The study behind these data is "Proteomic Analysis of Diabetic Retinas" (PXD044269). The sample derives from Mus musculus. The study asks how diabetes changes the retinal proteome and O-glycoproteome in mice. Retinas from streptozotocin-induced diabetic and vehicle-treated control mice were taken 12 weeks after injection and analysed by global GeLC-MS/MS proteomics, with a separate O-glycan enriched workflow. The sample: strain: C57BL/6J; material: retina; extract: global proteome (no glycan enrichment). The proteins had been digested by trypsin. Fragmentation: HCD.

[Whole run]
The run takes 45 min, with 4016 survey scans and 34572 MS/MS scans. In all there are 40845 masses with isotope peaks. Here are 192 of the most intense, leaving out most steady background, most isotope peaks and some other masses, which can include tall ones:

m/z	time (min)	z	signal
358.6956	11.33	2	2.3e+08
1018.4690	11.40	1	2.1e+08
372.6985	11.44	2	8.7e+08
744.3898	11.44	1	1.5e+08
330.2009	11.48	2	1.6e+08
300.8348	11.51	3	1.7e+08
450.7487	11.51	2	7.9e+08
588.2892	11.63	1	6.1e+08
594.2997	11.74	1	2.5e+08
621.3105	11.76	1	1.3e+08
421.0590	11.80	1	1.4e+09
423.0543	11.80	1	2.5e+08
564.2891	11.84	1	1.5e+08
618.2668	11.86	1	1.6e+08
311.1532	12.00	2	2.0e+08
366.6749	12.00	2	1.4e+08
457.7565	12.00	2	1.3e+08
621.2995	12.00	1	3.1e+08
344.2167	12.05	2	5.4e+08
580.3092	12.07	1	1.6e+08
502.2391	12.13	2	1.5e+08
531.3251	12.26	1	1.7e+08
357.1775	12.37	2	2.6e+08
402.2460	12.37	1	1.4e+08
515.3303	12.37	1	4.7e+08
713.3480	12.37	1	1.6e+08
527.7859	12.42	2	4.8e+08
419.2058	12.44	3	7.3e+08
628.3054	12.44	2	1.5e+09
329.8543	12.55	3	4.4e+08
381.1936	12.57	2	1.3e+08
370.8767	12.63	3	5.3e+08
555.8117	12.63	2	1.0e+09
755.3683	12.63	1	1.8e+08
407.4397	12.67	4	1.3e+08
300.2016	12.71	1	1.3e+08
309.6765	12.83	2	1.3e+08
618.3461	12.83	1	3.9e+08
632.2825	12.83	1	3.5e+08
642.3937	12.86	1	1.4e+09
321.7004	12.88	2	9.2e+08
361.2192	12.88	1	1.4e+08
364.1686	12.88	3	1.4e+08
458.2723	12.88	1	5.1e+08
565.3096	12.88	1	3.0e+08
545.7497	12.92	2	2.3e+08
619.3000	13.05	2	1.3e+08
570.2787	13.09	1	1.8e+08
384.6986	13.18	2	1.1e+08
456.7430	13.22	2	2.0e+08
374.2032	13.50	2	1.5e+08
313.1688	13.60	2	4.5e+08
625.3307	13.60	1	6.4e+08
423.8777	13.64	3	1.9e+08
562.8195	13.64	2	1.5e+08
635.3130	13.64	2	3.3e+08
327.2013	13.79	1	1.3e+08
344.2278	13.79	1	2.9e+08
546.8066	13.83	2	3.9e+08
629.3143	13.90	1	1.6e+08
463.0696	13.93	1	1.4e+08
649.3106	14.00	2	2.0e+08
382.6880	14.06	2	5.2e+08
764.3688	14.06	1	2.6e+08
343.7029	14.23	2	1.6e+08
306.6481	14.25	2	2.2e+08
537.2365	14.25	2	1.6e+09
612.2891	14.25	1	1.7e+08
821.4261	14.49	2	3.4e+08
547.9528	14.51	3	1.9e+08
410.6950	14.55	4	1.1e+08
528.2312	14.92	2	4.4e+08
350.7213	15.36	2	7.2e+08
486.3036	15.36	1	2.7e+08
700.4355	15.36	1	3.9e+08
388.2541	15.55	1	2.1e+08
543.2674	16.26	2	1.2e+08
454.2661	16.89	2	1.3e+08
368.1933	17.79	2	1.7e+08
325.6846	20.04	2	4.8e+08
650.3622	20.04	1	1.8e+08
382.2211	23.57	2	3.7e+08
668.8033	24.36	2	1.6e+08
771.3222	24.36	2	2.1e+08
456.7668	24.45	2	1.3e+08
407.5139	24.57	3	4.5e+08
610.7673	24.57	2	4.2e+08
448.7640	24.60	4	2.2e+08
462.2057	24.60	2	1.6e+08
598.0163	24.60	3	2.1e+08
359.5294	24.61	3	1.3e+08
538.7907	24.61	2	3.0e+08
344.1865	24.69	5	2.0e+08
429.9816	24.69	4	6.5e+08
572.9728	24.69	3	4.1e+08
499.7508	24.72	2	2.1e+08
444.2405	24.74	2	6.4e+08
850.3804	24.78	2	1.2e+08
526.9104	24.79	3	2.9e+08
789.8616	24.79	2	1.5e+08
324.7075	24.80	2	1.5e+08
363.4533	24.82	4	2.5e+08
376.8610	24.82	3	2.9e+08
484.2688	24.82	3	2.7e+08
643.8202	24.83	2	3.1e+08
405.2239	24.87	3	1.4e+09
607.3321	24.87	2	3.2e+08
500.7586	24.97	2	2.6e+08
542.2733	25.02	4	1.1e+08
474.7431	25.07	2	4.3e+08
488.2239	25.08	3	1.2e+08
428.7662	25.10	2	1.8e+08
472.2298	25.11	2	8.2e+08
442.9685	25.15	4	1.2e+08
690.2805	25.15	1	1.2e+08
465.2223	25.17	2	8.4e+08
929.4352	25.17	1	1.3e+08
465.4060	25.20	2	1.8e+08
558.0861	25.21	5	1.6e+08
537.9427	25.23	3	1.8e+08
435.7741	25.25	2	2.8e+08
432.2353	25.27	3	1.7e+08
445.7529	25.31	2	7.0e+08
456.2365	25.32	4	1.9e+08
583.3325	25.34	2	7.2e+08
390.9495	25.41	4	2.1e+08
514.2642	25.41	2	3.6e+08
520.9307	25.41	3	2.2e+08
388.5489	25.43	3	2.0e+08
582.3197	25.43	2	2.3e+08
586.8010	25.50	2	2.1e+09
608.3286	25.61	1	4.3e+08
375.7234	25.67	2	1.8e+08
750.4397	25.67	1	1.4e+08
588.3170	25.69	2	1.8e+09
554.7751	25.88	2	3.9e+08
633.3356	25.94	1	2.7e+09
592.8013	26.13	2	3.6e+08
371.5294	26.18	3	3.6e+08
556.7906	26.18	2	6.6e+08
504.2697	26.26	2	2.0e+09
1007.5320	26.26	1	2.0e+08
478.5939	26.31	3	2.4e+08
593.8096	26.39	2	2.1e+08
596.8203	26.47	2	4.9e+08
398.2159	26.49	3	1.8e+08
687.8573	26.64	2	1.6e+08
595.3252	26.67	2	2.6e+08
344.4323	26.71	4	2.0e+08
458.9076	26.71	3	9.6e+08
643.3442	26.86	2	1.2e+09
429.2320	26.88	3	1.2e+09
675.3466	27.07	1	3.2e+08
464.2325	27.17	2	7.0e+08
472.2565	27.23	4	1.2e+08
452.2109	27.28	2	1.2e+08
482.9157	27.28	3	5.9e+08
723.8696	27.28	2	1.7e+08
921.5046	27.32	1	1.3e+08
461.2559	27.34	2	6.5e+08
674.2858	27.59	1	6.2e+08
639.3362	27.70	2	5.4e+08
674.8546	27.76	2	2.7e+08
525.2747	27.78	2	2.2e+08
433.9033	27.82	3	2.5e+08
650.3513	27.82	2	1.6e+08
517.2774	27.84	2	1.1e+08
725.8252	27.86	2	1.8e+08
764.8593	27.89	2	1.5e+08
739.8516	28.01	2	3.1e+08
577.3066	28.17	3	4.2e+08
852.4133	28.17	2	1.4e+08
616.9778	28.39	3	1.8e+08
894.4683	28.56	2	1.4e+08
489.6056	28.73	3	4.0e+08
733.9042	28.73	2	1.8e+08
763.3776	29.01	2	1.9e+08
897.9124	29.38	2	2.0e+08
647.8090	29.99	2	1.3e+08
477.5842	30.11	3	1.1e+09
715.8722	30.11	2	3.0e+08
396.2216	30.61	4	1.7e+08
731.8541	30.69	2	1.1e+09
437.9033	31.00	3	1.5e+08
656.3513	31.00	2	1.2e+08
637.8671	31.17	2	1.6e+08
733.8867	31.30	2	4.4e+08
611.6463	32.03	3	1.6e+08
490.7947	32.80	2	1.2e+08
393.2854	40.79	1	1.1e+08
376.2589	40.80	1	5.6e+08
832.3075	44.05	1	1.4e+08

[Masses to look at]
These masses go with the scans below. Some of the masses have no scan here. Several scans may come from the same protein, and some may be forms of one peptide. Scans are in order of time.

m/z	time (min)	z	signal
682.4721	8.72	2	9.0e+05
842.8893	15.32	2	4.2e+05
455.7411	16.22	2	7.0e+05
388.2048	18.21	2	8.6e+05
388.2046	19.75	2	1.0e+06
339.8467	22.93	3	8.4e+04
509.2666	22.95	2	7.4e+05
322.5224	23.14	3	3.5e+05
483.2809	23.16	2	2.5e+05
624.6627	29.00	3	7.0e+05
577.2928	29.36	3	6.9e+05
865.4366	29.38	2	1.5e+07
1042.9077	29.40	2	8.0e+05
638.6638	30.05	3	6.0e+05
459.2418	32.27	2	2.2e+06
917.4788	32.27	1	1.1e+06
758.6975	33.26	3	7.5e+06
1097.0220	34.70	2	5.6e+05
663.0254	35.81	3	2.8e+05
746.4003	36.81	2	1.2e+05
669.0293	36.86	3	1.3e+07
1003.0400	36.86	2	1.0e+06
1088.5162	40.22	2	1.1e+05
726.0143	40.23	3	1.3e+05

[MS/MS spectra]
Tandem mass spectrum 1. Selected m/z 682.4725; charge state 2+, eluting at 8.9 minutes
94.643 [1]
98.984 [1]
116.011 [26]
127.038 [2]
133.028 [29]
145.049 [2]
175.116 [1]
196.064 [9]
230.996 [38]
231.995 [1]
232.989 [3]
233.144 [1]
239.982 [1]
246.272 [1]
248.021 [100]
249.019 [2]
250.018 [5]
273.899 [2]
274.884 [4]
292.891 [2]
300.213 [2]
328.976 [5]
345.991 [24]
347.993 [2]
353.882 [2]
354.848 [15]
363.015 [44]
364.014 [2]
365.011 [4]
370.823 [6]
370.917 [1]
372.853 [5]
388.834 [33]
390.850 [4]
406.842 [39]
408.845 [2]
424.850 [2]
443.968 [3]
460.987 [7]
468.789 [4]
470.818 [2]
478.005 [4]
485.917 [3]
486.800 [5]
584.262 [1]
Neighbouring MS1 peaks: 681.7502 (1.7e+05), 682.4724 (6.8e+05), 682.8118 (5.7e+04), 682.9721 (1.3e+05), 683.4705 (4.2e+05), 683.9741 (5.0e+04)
Peak annotations: -
Top candidate: no confident match

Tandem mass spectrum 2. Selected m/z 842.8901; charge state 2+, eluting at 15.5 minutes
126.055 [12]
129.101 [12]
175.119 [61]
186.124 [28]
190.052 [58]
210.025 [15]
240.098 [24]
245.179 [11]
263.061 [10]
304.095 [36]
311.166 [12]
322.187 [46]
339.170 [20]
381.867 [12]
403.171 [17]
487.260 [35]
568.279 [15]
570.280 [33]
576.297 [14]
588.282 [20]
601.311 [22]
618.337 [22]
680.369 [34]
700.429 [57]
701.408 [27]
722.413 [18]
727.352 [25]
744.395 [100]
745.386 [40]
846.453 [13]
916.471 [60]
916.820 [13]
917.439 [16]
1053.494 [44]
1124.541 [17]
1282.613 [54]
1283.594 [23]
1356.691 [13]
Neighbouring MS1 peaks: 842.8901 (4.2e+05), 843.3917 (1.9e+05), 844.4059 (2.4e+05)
Peak annotations: 175.119: y1; 487.260: y4; 601.311: y5; 1053.494: y9; 1124.541: y10; 1282.613: y12; 190.052: b1; 304.095: b2; 403.171: b3; 240.098: b2-CH4SO
Top candidate: [Acetyl]-M[Oxidation]NVGTAHSEVNPNTR
Confidence in the match: 0.99

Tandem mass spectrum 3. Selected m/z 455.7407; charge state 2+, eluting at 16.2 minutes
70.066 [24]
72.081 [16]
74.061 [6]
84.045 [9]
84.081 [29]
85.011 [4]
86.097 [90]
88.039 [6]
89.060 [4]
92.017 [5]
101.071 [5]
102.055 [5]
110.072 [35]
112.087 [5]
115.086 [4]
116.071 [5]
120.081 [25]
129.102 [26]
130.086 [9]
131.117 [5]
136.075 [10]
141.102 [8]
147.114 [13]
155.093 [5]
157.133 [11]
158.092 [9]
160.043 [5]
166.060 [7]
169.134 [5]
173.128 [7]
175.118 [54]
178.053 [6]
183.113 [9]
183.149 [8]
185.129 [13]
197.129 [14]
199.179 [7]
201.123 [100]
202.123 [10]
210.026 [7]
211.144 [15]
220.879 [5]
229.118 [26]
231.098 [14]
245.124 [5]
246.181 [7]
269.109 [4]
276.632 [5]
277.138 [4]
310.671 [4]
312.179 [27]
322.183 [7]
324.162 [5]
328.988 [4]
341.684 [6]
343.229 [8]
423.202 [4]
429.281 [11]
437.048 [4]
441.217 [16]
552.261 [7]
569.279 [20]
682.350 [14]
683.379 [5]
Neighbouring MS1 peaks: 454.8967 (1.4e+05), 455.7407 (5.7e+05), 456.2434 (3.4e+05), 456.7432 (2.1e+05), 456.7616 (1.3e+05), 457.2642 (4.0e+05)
Peak annotations: 175.118: y1; 312.179: y2; 441.217: y3; 569.279: y4; 682.350: y5; 341.684: y5^2; 229.118: b2; 158.092: y1-NH3; 423.202: y3-H2O; 552.261: y4-NH3; 276.632: y4-NH3^2; 88.039: a1; 201.123: a2; 84.045: imm(E-H2O); 86.097: imm(L/I); 101.071: imm(Q); 102.055: imm(E); 110.072: imm(H); 112.087: imm(R-NH3)
Top candidate: DLLQEHR
Confidence in the match: 0.98

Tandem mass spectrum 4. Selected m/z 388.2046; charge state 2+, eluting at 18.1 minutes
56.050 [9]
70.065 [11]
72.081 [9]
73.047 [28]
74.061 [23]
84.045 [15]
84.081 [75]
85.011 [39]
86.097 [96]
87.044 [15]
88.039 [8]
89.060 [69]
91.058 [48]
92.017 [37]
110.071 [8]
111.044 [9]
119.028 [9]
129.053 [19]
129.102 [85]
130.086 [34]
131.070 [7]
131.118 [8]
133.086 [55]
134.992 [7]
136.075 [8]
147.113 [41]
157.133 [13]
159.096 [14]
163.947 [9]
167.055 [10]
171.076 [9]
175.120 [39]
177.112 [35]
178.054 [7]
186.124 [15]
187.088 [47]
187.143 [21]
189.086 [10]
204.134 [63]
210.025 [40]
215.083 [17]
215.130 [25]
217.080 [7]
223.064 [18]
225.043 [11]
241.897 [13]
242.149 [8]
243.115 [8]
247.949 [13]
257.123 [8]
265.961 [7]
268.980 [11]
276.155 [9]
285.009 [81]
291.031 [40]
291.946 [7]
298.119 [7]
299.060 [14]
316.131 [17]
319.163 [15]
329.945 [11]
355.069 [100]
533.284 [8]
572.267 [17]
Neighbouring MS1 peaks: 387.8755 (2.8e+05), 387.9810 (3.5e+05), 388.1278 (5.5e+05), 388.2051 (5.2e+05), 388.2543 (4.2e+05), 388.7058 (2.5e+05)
Peak annotations: 147.113: y1; 204.134: y2; 319.163: y3; 572.267: b5; 129.102: y1-H2O; 130.086: y1-NH3; 186.124: y2-H2O; 243.115: b2-H2O; 84.081: imm(K-NH3); 86.097: imm(L/I); 88.039: imm(D)
Top candidate: M[Oxidation]IT[Dehydrated]IDGK
Confidence in the match: 0.25
Alternatives: M[Oxidation]ITID[Dehydrated]GK [0.05]
The doubt is over which residue is modified.

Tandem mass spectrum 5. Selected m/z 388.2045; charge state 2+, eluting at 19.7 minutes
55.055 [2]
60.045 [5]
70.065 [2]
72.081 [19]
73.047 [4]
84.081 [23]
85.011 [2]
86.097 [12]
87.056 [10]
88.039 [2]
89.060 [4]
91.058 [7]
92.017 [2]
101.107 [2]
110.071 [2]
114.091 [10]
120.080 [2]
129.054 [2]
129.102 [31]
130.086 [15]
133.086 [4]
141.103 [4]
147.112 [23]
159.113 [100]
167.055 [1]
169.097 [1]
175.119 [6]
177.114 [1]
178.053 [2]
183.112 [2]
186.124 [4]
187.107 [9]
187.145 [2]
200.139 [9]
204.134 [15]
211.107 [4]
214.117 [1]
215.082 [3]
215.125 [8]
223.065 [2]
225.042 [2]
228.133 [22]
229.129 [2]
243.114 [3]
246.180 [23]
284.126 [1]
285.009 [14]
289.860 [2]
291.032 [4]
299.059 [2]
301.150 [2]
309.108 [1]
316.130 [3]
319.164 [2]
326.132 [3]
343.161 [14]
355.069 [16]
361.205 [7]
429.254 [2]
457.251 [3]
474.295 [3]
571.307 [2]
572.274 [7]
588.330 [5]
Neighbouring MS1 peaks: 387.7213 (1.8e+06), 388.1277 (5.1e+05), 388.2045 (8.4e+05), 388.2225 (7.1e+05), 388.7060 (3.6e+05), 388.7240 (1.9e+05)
Peak annotations: 147.112: y1; 204.134: y2; 301.150: y3; 572.274: b5; 129.102: y1-H2O; 130.086: y1-NH3; 186.124: y2-H2O; 187.107: y2-NH3; 284.126: y3-NH3; 243.114: b2-H2O; 457.251: b4-H2O; 84.081: imm(K-NH3); 86.097: imm(L/I); 101.107: imm(K)
Top candidate: M[Oxidation]ITID[Dehydrated]GK
Confidence in the match: 0.70
Alternatives: M[Oxidation]IT[Dehydrated]IDGK [0.10]
The doubt is over which residue is modified.

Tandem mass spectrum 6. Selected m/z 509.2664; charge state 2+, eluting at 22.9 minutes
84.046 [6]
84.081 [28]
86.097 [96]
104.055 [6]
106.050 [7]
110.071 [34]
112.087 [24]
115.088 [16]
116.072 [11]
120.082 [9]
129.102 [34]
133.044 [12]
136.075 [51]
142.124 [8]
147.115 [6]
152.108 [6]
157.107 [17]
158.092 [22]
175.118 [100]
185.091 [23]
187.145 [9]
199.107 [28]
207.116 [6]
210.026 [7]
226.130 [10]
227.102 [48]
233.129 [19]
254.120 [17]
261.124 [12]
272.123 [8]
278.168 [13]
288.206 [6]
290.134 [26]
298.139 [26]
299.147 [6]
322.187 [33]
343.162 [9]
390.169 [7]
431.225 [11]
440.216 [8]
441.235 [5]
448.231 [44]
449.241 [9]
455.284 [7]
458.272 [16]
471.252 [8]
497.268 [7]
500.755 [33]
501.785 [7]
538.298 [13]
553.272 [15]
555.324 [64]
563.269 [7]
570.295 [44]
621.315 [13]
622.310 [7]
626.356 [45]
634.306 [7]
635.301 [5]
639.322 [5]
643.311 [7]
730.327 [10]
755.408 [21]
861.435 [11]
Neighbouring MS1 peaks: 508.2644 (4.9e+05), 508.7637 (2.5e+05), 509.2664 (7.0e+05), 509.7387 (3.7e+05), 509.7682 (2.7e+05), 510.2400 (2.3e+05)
Peak annotations: 175.118: y1; 288.206: y2; 448.231: y3; 563.269: y4; 634.306: y5; 861.435: y7; 570.295: b5; 730.327: b6; 157.107: y1-H2O; 158.092: y1-NH3; 553.272: b5-NH3; 500.755: p-NH3^2; 86.097: imm(L/I); 112.087: imm(R-NH3); 133.044: imm(C(cam))
Top candidate: RNLADC[Carbamidomethyl]LR
Confidence in the match: 0.99

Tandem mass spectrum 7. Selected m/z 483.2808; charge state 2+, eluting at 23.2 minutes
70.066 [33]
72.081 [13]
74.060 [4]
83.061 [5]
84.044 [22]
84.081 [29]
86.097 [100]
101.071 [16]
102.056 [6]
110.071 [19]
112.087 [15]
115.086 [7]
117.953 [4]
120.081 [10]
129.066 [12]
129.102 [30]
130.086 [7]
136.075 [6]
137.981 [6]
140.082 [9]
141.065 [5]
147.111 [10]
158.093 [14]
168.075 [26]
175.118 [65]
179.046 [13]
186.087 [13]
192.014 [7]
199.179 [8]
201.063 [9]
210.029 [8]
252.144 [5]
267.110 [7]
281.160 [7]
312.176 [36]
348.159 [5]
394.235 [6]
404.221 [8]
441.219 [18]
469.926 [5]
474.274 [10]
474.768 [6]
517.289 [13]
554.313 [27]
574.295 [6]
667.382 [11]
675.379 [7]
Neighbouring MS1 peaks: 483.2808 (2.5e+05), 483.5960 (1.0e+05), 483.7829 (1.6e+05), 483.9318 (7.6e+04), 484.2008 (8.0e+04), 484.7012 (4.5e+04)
Peak annotations: 175.118: y1; 312.176: y2; 441.219: y3; 667.382: y5; 186.087: b2; 168.075: b2-H2O; 281.160: b3-H2O; 101.071: a1; 158.093: a2; 474.274: p-H2O^2; 474.768: p-NH3^2; 267.110: internal EH; 84.044: imm(E-H2O); 86.097: imm(L/I); 102.056: imm(E); 110.071: imm(H); 112.087: imm(R-NH3)
Top candidate: QGILLEHR
Confidence in the match: 0.99

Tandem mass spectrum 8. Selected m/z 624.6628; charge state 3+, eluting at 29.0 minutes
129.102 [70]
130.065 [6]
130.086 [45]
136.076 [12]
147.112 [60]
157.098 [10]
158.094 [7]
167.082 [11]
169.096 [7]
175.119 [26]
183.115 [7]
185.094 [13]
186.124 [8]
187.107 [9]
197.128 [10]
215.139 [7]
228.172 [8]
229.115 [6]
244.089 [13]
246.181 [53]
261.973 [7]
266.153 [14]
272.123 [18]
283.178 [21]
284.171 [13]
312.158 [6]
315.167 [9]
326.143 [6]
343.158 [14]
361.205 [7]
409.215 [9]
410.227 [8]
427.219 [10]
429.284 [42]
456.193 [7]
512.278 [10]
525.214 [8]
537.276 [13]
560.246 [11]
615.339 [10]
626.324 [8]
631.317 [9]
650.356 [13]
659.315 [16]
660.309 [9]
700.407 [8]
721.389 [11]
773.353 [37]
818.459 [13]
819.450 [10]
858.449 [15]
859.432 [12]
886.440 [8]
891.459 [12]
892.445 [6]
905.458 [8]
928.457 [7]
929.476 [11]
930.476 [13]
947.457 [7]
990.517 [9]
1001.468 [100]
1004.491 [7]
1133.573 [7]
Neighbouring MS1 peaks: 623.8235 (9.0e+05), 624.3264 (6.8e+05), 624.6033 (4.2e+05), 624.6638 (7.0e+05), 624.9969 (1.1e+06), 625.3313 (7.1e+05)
Peak annotations: 147.112: y1; 429.284: y4; 615.339: y6; 891.459: y8; 990.517: y9; 1133.573: y10; 858.449: y16^2; 157.098: b2; 272.123: b3; 343.158: b4; 130.086: y1-NH3; 721.389: b8-H2O; 129.102: a2; 315.167: a4; 283.178: internal PGK; 427.219: internal PSVE[Methyl]
Top candidate: VGDAIPSVE[Methyl]VFEGEPGKK
Confidence in the match: 0.90

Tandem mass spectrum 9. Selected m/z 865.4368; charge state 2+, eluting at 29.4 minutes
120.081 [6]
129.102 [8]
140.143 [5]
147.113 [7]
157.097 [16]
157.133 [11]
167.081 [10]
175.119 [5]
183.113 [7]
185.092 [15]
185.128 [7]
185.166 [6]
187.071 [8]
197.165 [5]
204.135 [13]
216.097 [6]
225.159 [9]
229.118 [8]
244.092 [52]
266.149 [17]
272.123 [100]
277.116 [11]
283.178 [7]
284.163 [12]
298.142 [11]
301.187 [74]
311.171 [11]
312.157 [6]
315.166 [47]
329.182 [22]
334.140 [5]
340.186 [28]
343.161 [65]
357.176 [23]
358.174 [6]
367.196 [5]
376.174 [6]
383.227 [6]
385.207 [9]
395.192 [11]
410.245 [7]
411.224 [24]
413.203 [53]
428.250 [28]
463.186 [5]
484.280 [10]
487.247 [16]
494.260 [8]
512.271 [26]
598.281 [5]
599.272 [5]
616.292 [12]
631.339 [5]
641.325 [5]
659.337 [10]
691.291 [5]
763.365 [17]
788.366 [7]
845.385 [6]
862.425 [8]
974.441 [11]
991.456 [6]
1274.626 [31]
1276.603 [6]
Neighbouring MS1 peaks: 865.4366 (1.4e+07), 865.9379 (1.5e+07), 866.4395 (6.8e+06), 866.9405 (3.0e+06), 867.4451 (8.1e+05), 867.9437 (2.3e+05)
Relative to scan 8, this peptide measures about 142.11 Da lighter. Recurring here: scan 8's b2, b3, b4 and y1.
Peak annotations: 147.113: y1; 204.135: y2; 301.187: y3; 487.247: y5; 616.292: y6; 763.365: y7; 862.425: y8; 1274.626: y12; 157.097: b2; 272.123: b3; 343.161: b4; 283.178: y3-H2O; 284.163: y3-NH3; 413.203: y4-NH3; 598.281: y6-H2O; 599.272: y6-NH3; 974.441: y9-NH3; 129.102: a2; 315.166: a4; 157.133: internal AI-CO; 167.081: internal PS-H2O; 185.092: internal PS; 185.128: internal AI; 187.071: internal DA; 229.118: internal VE; 244.092: internal GDA; 277.116: internal FE; 334.140: internal FEG; 357.176: internal GDAI; 512.271: internal PSVEV; 659.337: internal PSVEVF; 120.081: imm(F)
Top candidate: VGDAIPSVEVFEGEPGK
Confidence in the match: 0.99

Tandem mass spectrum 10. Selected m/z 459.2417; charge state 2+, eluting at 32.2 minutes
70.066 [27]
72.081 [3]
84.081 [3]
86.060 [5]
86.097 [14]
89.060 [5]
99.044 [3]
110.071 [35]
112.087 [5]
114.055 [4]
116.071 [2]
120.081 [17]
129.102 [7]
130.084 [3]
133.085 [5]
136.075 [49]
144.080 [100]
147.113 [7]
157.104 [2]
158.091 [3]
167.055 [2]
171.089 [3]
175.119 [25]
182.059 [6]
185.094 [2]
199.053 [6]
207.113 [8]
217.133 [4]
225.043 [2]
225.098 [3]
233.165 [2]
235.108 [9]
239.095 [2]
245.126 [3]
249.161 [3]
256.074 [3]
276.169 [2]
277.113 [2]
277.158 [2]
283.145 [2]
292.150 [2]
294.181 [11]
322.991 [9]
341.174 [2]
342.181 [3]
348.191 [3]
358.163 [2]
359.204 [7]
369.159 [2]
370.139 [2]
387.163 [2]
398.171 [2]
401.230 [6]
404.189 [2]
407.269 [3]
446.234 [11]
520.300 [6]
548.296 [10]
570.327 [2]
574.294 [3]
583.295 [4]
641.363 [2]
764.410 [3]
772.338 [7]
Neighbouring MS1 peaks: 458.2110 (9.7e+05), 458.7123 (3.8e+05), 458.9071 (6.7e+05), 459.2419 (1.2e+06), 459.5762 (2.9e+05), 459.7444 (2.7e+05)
Peak annotations: 147.113: y1; 294.181: y2; 407.269: y3; 570.327: y4; 641.363: y5; 114.055: b1; 129.102: y1-H2O; 130.084: y1-NH3; 276.169: y2-H2O; 277.158: y2-NH3; 86.060: a1; 348.191: internal AYL; 398.171: internal YAY; 84.081: imm(K-NH3); 86.097: imm(L/I); 120.081: imm(F); 136.075: imm(Y)
Top candidate: [Acetyl]-AYAYLFK
Confidence in the match: 0.95
Further peaks fit a co-eluting peptide: RPFFPFHSPSR, 3+, precursor 458.91. Ions: 175.119: y1; 359.204: y3; 401.230: b3; 446.234: y4; 548.296: b4; 583.295: y5

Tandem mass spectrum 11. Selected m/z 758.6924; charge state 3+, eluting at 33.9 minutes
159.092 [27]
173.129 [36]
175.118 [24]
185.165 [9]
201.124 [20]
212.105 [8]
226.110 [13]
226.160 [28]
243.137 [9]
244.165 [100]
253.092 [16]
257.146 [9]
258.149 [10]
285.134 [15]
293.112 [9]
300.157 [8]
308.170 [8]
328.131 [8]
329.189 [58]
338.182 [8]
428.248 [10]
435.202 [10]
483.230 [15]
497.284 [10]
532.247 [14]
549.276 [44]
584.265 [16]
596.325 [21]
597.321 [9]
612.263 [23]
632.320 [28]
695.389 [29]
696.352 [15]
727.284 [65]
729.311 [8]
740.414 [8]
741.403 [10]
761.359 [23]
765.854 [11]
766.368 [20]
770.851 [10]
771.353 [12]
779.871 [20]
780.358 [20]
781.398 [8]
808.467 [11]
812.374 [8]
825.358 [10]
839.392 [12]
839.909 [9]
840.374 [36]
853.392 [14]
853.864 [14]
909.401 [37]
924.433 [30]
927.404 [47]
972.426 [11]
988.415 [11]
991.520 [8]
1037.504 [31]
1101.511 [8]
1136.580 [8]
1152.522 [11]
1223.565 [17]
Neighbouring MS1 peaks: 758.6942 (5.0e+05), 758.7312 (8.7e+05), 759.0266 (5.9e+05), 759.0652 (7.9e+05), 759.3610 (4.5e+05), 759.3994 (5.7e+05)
Peak annotations: -
Top candidate: not identified

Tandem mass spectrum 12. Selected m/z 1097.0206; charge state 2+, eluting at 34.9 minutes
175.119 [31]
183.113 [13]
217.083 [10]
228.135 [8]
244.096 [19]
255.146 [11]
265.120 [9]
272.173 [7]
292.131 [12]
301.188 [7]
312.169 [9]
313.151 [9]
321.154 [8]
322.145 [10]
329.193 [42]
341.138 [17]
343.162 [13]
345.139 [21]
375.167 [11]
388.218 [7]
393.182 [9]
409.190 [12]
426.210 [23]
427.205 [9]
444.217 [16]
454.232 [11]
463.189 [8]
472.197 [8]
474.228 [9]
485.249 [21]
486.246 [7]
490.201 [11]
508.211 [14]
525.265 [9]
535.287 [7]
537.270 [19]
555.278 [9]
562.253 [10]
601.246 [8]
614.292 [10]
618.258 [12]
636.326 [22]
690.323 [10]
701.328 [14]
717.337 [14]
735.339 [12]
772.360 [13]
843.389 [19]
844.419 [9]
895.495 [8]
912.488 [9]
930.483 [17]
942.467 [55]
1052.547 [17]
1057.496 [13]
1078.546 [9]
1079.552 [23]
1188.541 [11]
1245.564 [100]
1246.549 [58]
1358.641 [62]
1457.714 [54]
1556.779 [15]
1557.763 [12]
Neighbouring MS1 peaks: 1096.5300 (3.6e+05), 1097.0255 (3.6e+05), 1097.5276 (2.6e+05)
Peak annotations: -
Top candidate: no peptide assigned

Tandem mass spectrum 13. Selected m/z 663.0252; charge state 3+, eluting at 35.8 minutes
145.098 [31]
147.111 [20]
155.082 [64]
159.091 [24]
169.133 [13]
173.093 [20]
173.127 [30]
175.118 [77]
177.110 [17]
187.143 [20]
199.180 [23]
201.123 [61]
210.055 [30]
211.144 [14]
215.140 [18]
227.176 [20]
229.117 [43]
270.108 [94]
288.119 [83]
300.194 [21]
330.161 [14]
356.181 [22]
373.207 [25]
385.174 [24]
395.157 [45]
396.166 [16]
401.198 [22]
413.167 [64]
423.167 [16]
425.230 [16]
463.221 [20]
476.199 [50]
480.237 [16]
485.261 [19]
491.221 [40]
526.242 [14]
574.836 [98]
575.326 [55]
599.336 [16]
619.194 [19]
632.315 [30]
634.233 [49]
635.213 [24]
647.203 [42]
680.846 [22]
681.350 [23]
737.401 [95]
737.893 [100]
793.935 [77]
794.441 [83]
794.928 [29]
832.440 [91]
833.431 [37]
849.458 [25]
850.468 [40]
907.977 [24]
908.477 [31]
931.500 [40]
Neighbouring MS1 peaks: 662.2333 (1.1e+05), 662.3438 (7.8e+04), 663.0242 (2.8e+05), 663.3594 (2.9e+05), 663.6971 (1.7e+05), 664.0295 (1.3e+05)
Peak annotations: 175.118: y1; 849.458: y7; 425.230: y7^2; 574.836: y10^2; 680.846: y12^2; 737.401: y13^2; 793.935: y14^2; 850.468: y15^2; 907.977: y16^2; 173.093: b2; 288.119: b3; 401.198: b4; 485.261: y4-NH3; 632.315: y5-NH3; 373.207: y6-NH3^2; 832.440: y7-NH3; 931.500: y8-NH3; 155.082: b2-H2O; 270.108: b3-H2O; 145.098: a2; 173.127: internal SL-CO; 199.180: internal LL-CO; 201.123: internal SL; 227.176: internal LL; 229.117: internal DL; 330.161: internal TDL; 413.167: internal LD[Dehydrated]DS; 681.350: y12^2 M+1; 794.441: y14^2 M+1; 908.477: y16^2 M+1
Top candidate: ATDLLLD[Dehydrated]DSLVSLFGNRR
Confidence in the match: 0.20
Alternatives: ATDLLLDD[Dehydrated]SLVSLFGNRR [0.20]
The doubt is over which residue is modified.

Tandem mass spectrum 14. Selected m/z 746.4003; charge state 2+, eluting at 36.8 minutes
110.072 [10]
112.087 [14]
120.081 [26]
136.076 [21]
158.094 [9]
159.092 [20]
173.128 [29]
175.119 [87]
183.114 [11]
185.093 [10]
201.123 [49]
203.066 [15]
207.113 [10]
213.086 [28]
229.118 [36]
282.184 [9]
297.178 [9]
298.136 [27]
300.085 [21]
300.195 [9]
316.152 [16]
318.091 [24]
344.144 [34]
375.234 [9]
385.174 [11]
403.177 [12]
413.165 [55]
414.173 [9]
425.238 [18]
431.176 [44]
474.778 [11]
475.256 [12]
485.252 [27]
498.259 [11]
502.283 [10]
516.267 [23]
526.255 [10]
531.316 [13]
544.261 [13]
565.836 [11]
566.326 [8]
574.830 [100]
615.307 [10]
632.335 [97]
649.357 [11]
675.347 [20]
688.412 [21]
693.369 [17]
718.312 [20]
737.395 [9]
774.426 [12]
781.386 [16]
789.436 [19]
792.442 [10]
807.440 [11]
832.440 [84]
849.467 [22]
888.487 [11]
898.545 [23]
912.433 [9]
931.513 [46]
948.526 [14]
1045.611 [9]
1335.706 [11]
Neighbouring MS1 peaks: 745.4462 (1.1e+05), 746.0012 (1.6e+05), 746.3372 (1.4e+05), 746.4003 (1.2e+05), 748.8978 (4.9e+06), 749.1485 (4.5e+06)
Peak annotations: 175.119: y1; 502.283: y4; 649.357: y5; 849.467: y7; 425.238: y7^2; 948.526: y8; 531.316: y9^2; 574.830: y10^2; 229.118: b2; 344.144: b3; 431.176: b4; 544.261: b5; 158.094: y1-NH3; 485.252: y4-NH3; 832.440: y7-NH3; 931.513: y8-NH3; 413.165: b4-H2O; 526.255: b5-H2O; 201.123: a2; 316.152: a3; 516.267: a5; 737.395: p-H2O^2; 203.066: internal DS; 300.085: internal DDS-H2O; 318.091: internal DDS; 112.087: imm(R-NH3); 120.081: imm(F)
Top candidate: LDDSLVSLFGNRR
Confidence in the match: 0.99

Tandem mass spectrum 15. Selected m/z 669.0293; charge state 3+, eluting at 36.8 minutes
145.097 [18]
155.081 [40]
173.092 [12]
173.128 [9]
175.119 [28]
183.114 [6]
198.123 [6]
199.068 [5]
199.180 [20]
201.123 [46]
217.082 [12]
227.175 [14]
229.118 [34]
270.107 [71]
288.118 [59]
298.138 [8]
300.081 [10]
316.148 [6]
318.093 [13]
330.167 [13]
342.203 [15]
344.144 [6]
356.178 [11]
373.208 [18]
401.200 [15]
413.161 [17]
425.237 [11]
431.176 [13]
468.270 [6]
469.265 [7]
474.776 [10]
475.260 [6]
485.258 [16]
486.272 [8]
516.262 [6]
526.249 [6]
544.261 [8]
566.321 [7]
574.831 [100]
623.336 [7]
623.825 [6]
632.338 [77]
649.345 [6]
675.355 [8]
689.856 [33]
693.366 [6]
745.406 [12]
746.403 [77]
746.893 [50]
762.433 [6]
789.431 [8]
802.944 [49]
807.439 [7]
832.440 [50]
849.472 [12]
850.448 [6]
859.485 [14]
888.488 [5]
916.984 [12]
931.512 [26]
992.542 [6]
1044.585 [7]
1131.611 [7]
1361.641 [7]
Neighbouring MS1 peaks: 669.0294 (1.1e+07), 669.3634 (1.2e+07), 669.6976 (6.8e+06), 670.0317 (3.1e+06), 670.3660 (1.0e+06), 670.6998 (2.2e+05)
Compared with scan 14, the neutral mass is about 513.28 Da heavier. Recurring here: that scan's y1, y5, y7, y7^2 and y10^2.
Peak annotations: 175.119: y1; 649.345: y5; 762.433: y6; 849.472: y7; 425.237: y7^2; 474.776: y8^2; 574.831: y10^2; 632.338: y11^2; 689.856: y12^2; 746.403: y13^2; 802.944: y14^2; 859.485: y15^2; 916.984: y16^2; 173.092: b2; 288.118: b3; 401.200: b4; 485.258: y4-NH3; 745.406: y6-NH3; 373.208: y6-NH3^2; 832.440: y7-NH3; 931.512: y8-NH3; 1044.585: y9-NH3; 1131.611: y10-NH3; 566.321: y10-NH3^2; 623.336: y11-H2O^2; 623.825: y11-NH3^2; 155.081: b2-H2O; 270.107: b3-H2O; 145.097: a2; 173.128: internal SL-CO; 183.114: internal SL-H2O; 199.180: internal LL-CO; 201.123: internal SL; 217.082: internal TD; 227.175: internal LL; 229.118: internal DL; 298.138: internal DSL-H2O; 300.081: internal DDS-H2O; 316.148: internal DSL; 318.093: internal DDS; 330.167: internal TDL; 342.203: internal DLL; 344.144: internal LDD; 431.176: internal LDDS
Top candidate: ATDLLLDDSLVSLFGNRR
Confidence in the match: 0.99

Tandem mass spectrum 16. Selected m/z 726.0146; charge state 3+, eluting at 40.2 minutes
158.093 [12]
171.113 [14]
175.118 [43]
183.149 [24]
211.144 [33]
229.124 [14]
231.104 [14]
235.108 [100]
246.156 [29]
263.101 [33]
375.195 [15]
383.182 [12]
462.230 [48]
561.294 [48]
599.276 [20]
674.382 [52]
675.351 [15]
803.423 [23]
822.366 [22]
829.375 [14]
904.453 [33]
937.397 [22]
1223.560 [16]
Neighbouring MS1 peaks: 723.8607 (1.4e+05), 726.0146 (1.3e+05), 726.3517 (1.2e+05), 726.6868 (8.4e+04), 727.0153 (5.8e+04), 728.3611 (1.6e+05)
Peak annotations: 175.118: y1; 246.156: y2; 375.195: y3; 462.230: y4; 561.294: y5; 674.382: y6; 803.423: y7; 263.101: b2; 158.093: y1-NH3; 235.108: a2; 183.149: internal PL-CO; 211.144: internal PL
Top candidate: DFTPLLC[Carbamidomethyl]DFYTELVSEAR
Confidence in the match: 0.90

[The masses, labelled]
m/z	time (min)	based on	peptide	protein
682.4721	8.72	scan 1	no label	-
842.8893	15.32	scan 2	[Acetyl]-M[Oxidation]NVGTAHSEVNPNTR	Ormdl3
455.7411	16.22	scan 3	DLLQEHR	Ndufaf4
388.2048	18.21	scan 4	M[Oxidation]IT[Dehydrated]IDGK (only a guess)	Rab2a, if the peptide is right
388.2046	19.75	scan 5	M[Oxidation]ITID[Dehydrated]GK (site uncertain)	Rab2a
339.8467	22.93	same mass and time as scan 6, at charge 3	RNLADC[Carbamidomethyl]LR	Psmb2
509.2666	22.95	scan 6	RNLADC[Carbamidomethyl]LR	Psmb2
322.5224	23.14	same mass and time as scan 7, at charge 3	QGILLEHR	Prxl2a
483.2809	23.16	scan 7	QGILLEHR	Prxl2a
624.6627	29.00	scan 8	VGDAIPSVE[Methyl]VFEGEPGKK	Prdx5
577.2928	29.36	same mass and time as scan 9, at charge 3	VGDAIPSVEVFEGEPGK	Prdx5
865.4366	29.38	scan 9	VGDAIPSVEVFEGEPGK	Prdx5
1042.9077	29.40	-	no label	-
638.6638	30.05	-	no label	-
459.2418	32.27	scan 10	[Acetyl]-AYAYLFK	Rab2a
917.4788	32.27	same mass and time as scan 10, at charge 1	[Acetyl]-AYAYLFK	Rab2a
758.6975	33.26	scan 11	no label	-
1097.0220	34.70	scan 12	no label	-
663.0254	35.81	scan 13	ATDLLLD[Dehydrated]DSLVSLFGNRR (only a guess)	Prdx5, if the peptide is right
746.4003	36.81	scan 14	LDDSLVSLFGNRR	Prdx5
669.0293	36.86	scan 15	ATDLLLDDSLVSLFGNRR	Prdx5
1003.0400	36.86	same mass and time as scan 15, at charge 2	ATDLLLDDSLVSLFGNRR	Prdx5
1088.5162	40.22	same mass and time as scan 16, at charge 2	DFTPLLC[Carbamidomethyl]DFYTELVSEAR	Nxnl2
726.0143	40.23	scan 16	DFTPLLC[Carbamidomethyl]DFYTELVSEAR	Nxnl2

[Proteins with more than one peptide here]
- Scans 5 and 10: 2 peptides of Ras-related protein Rab-2A (Rab2a, P53994). These scans cover residues 2-8 and 47-53 of its 212 residues. Scan 4 may belong here too.
- Scans 8, 9, 14 and 15: 4 peptides of Peroxiredoxin-5, mitochondrial (Prdx5, P99029). These scans cover residues 54-71 and 156-173 of its 210 residues. Scan 13 may belong here too.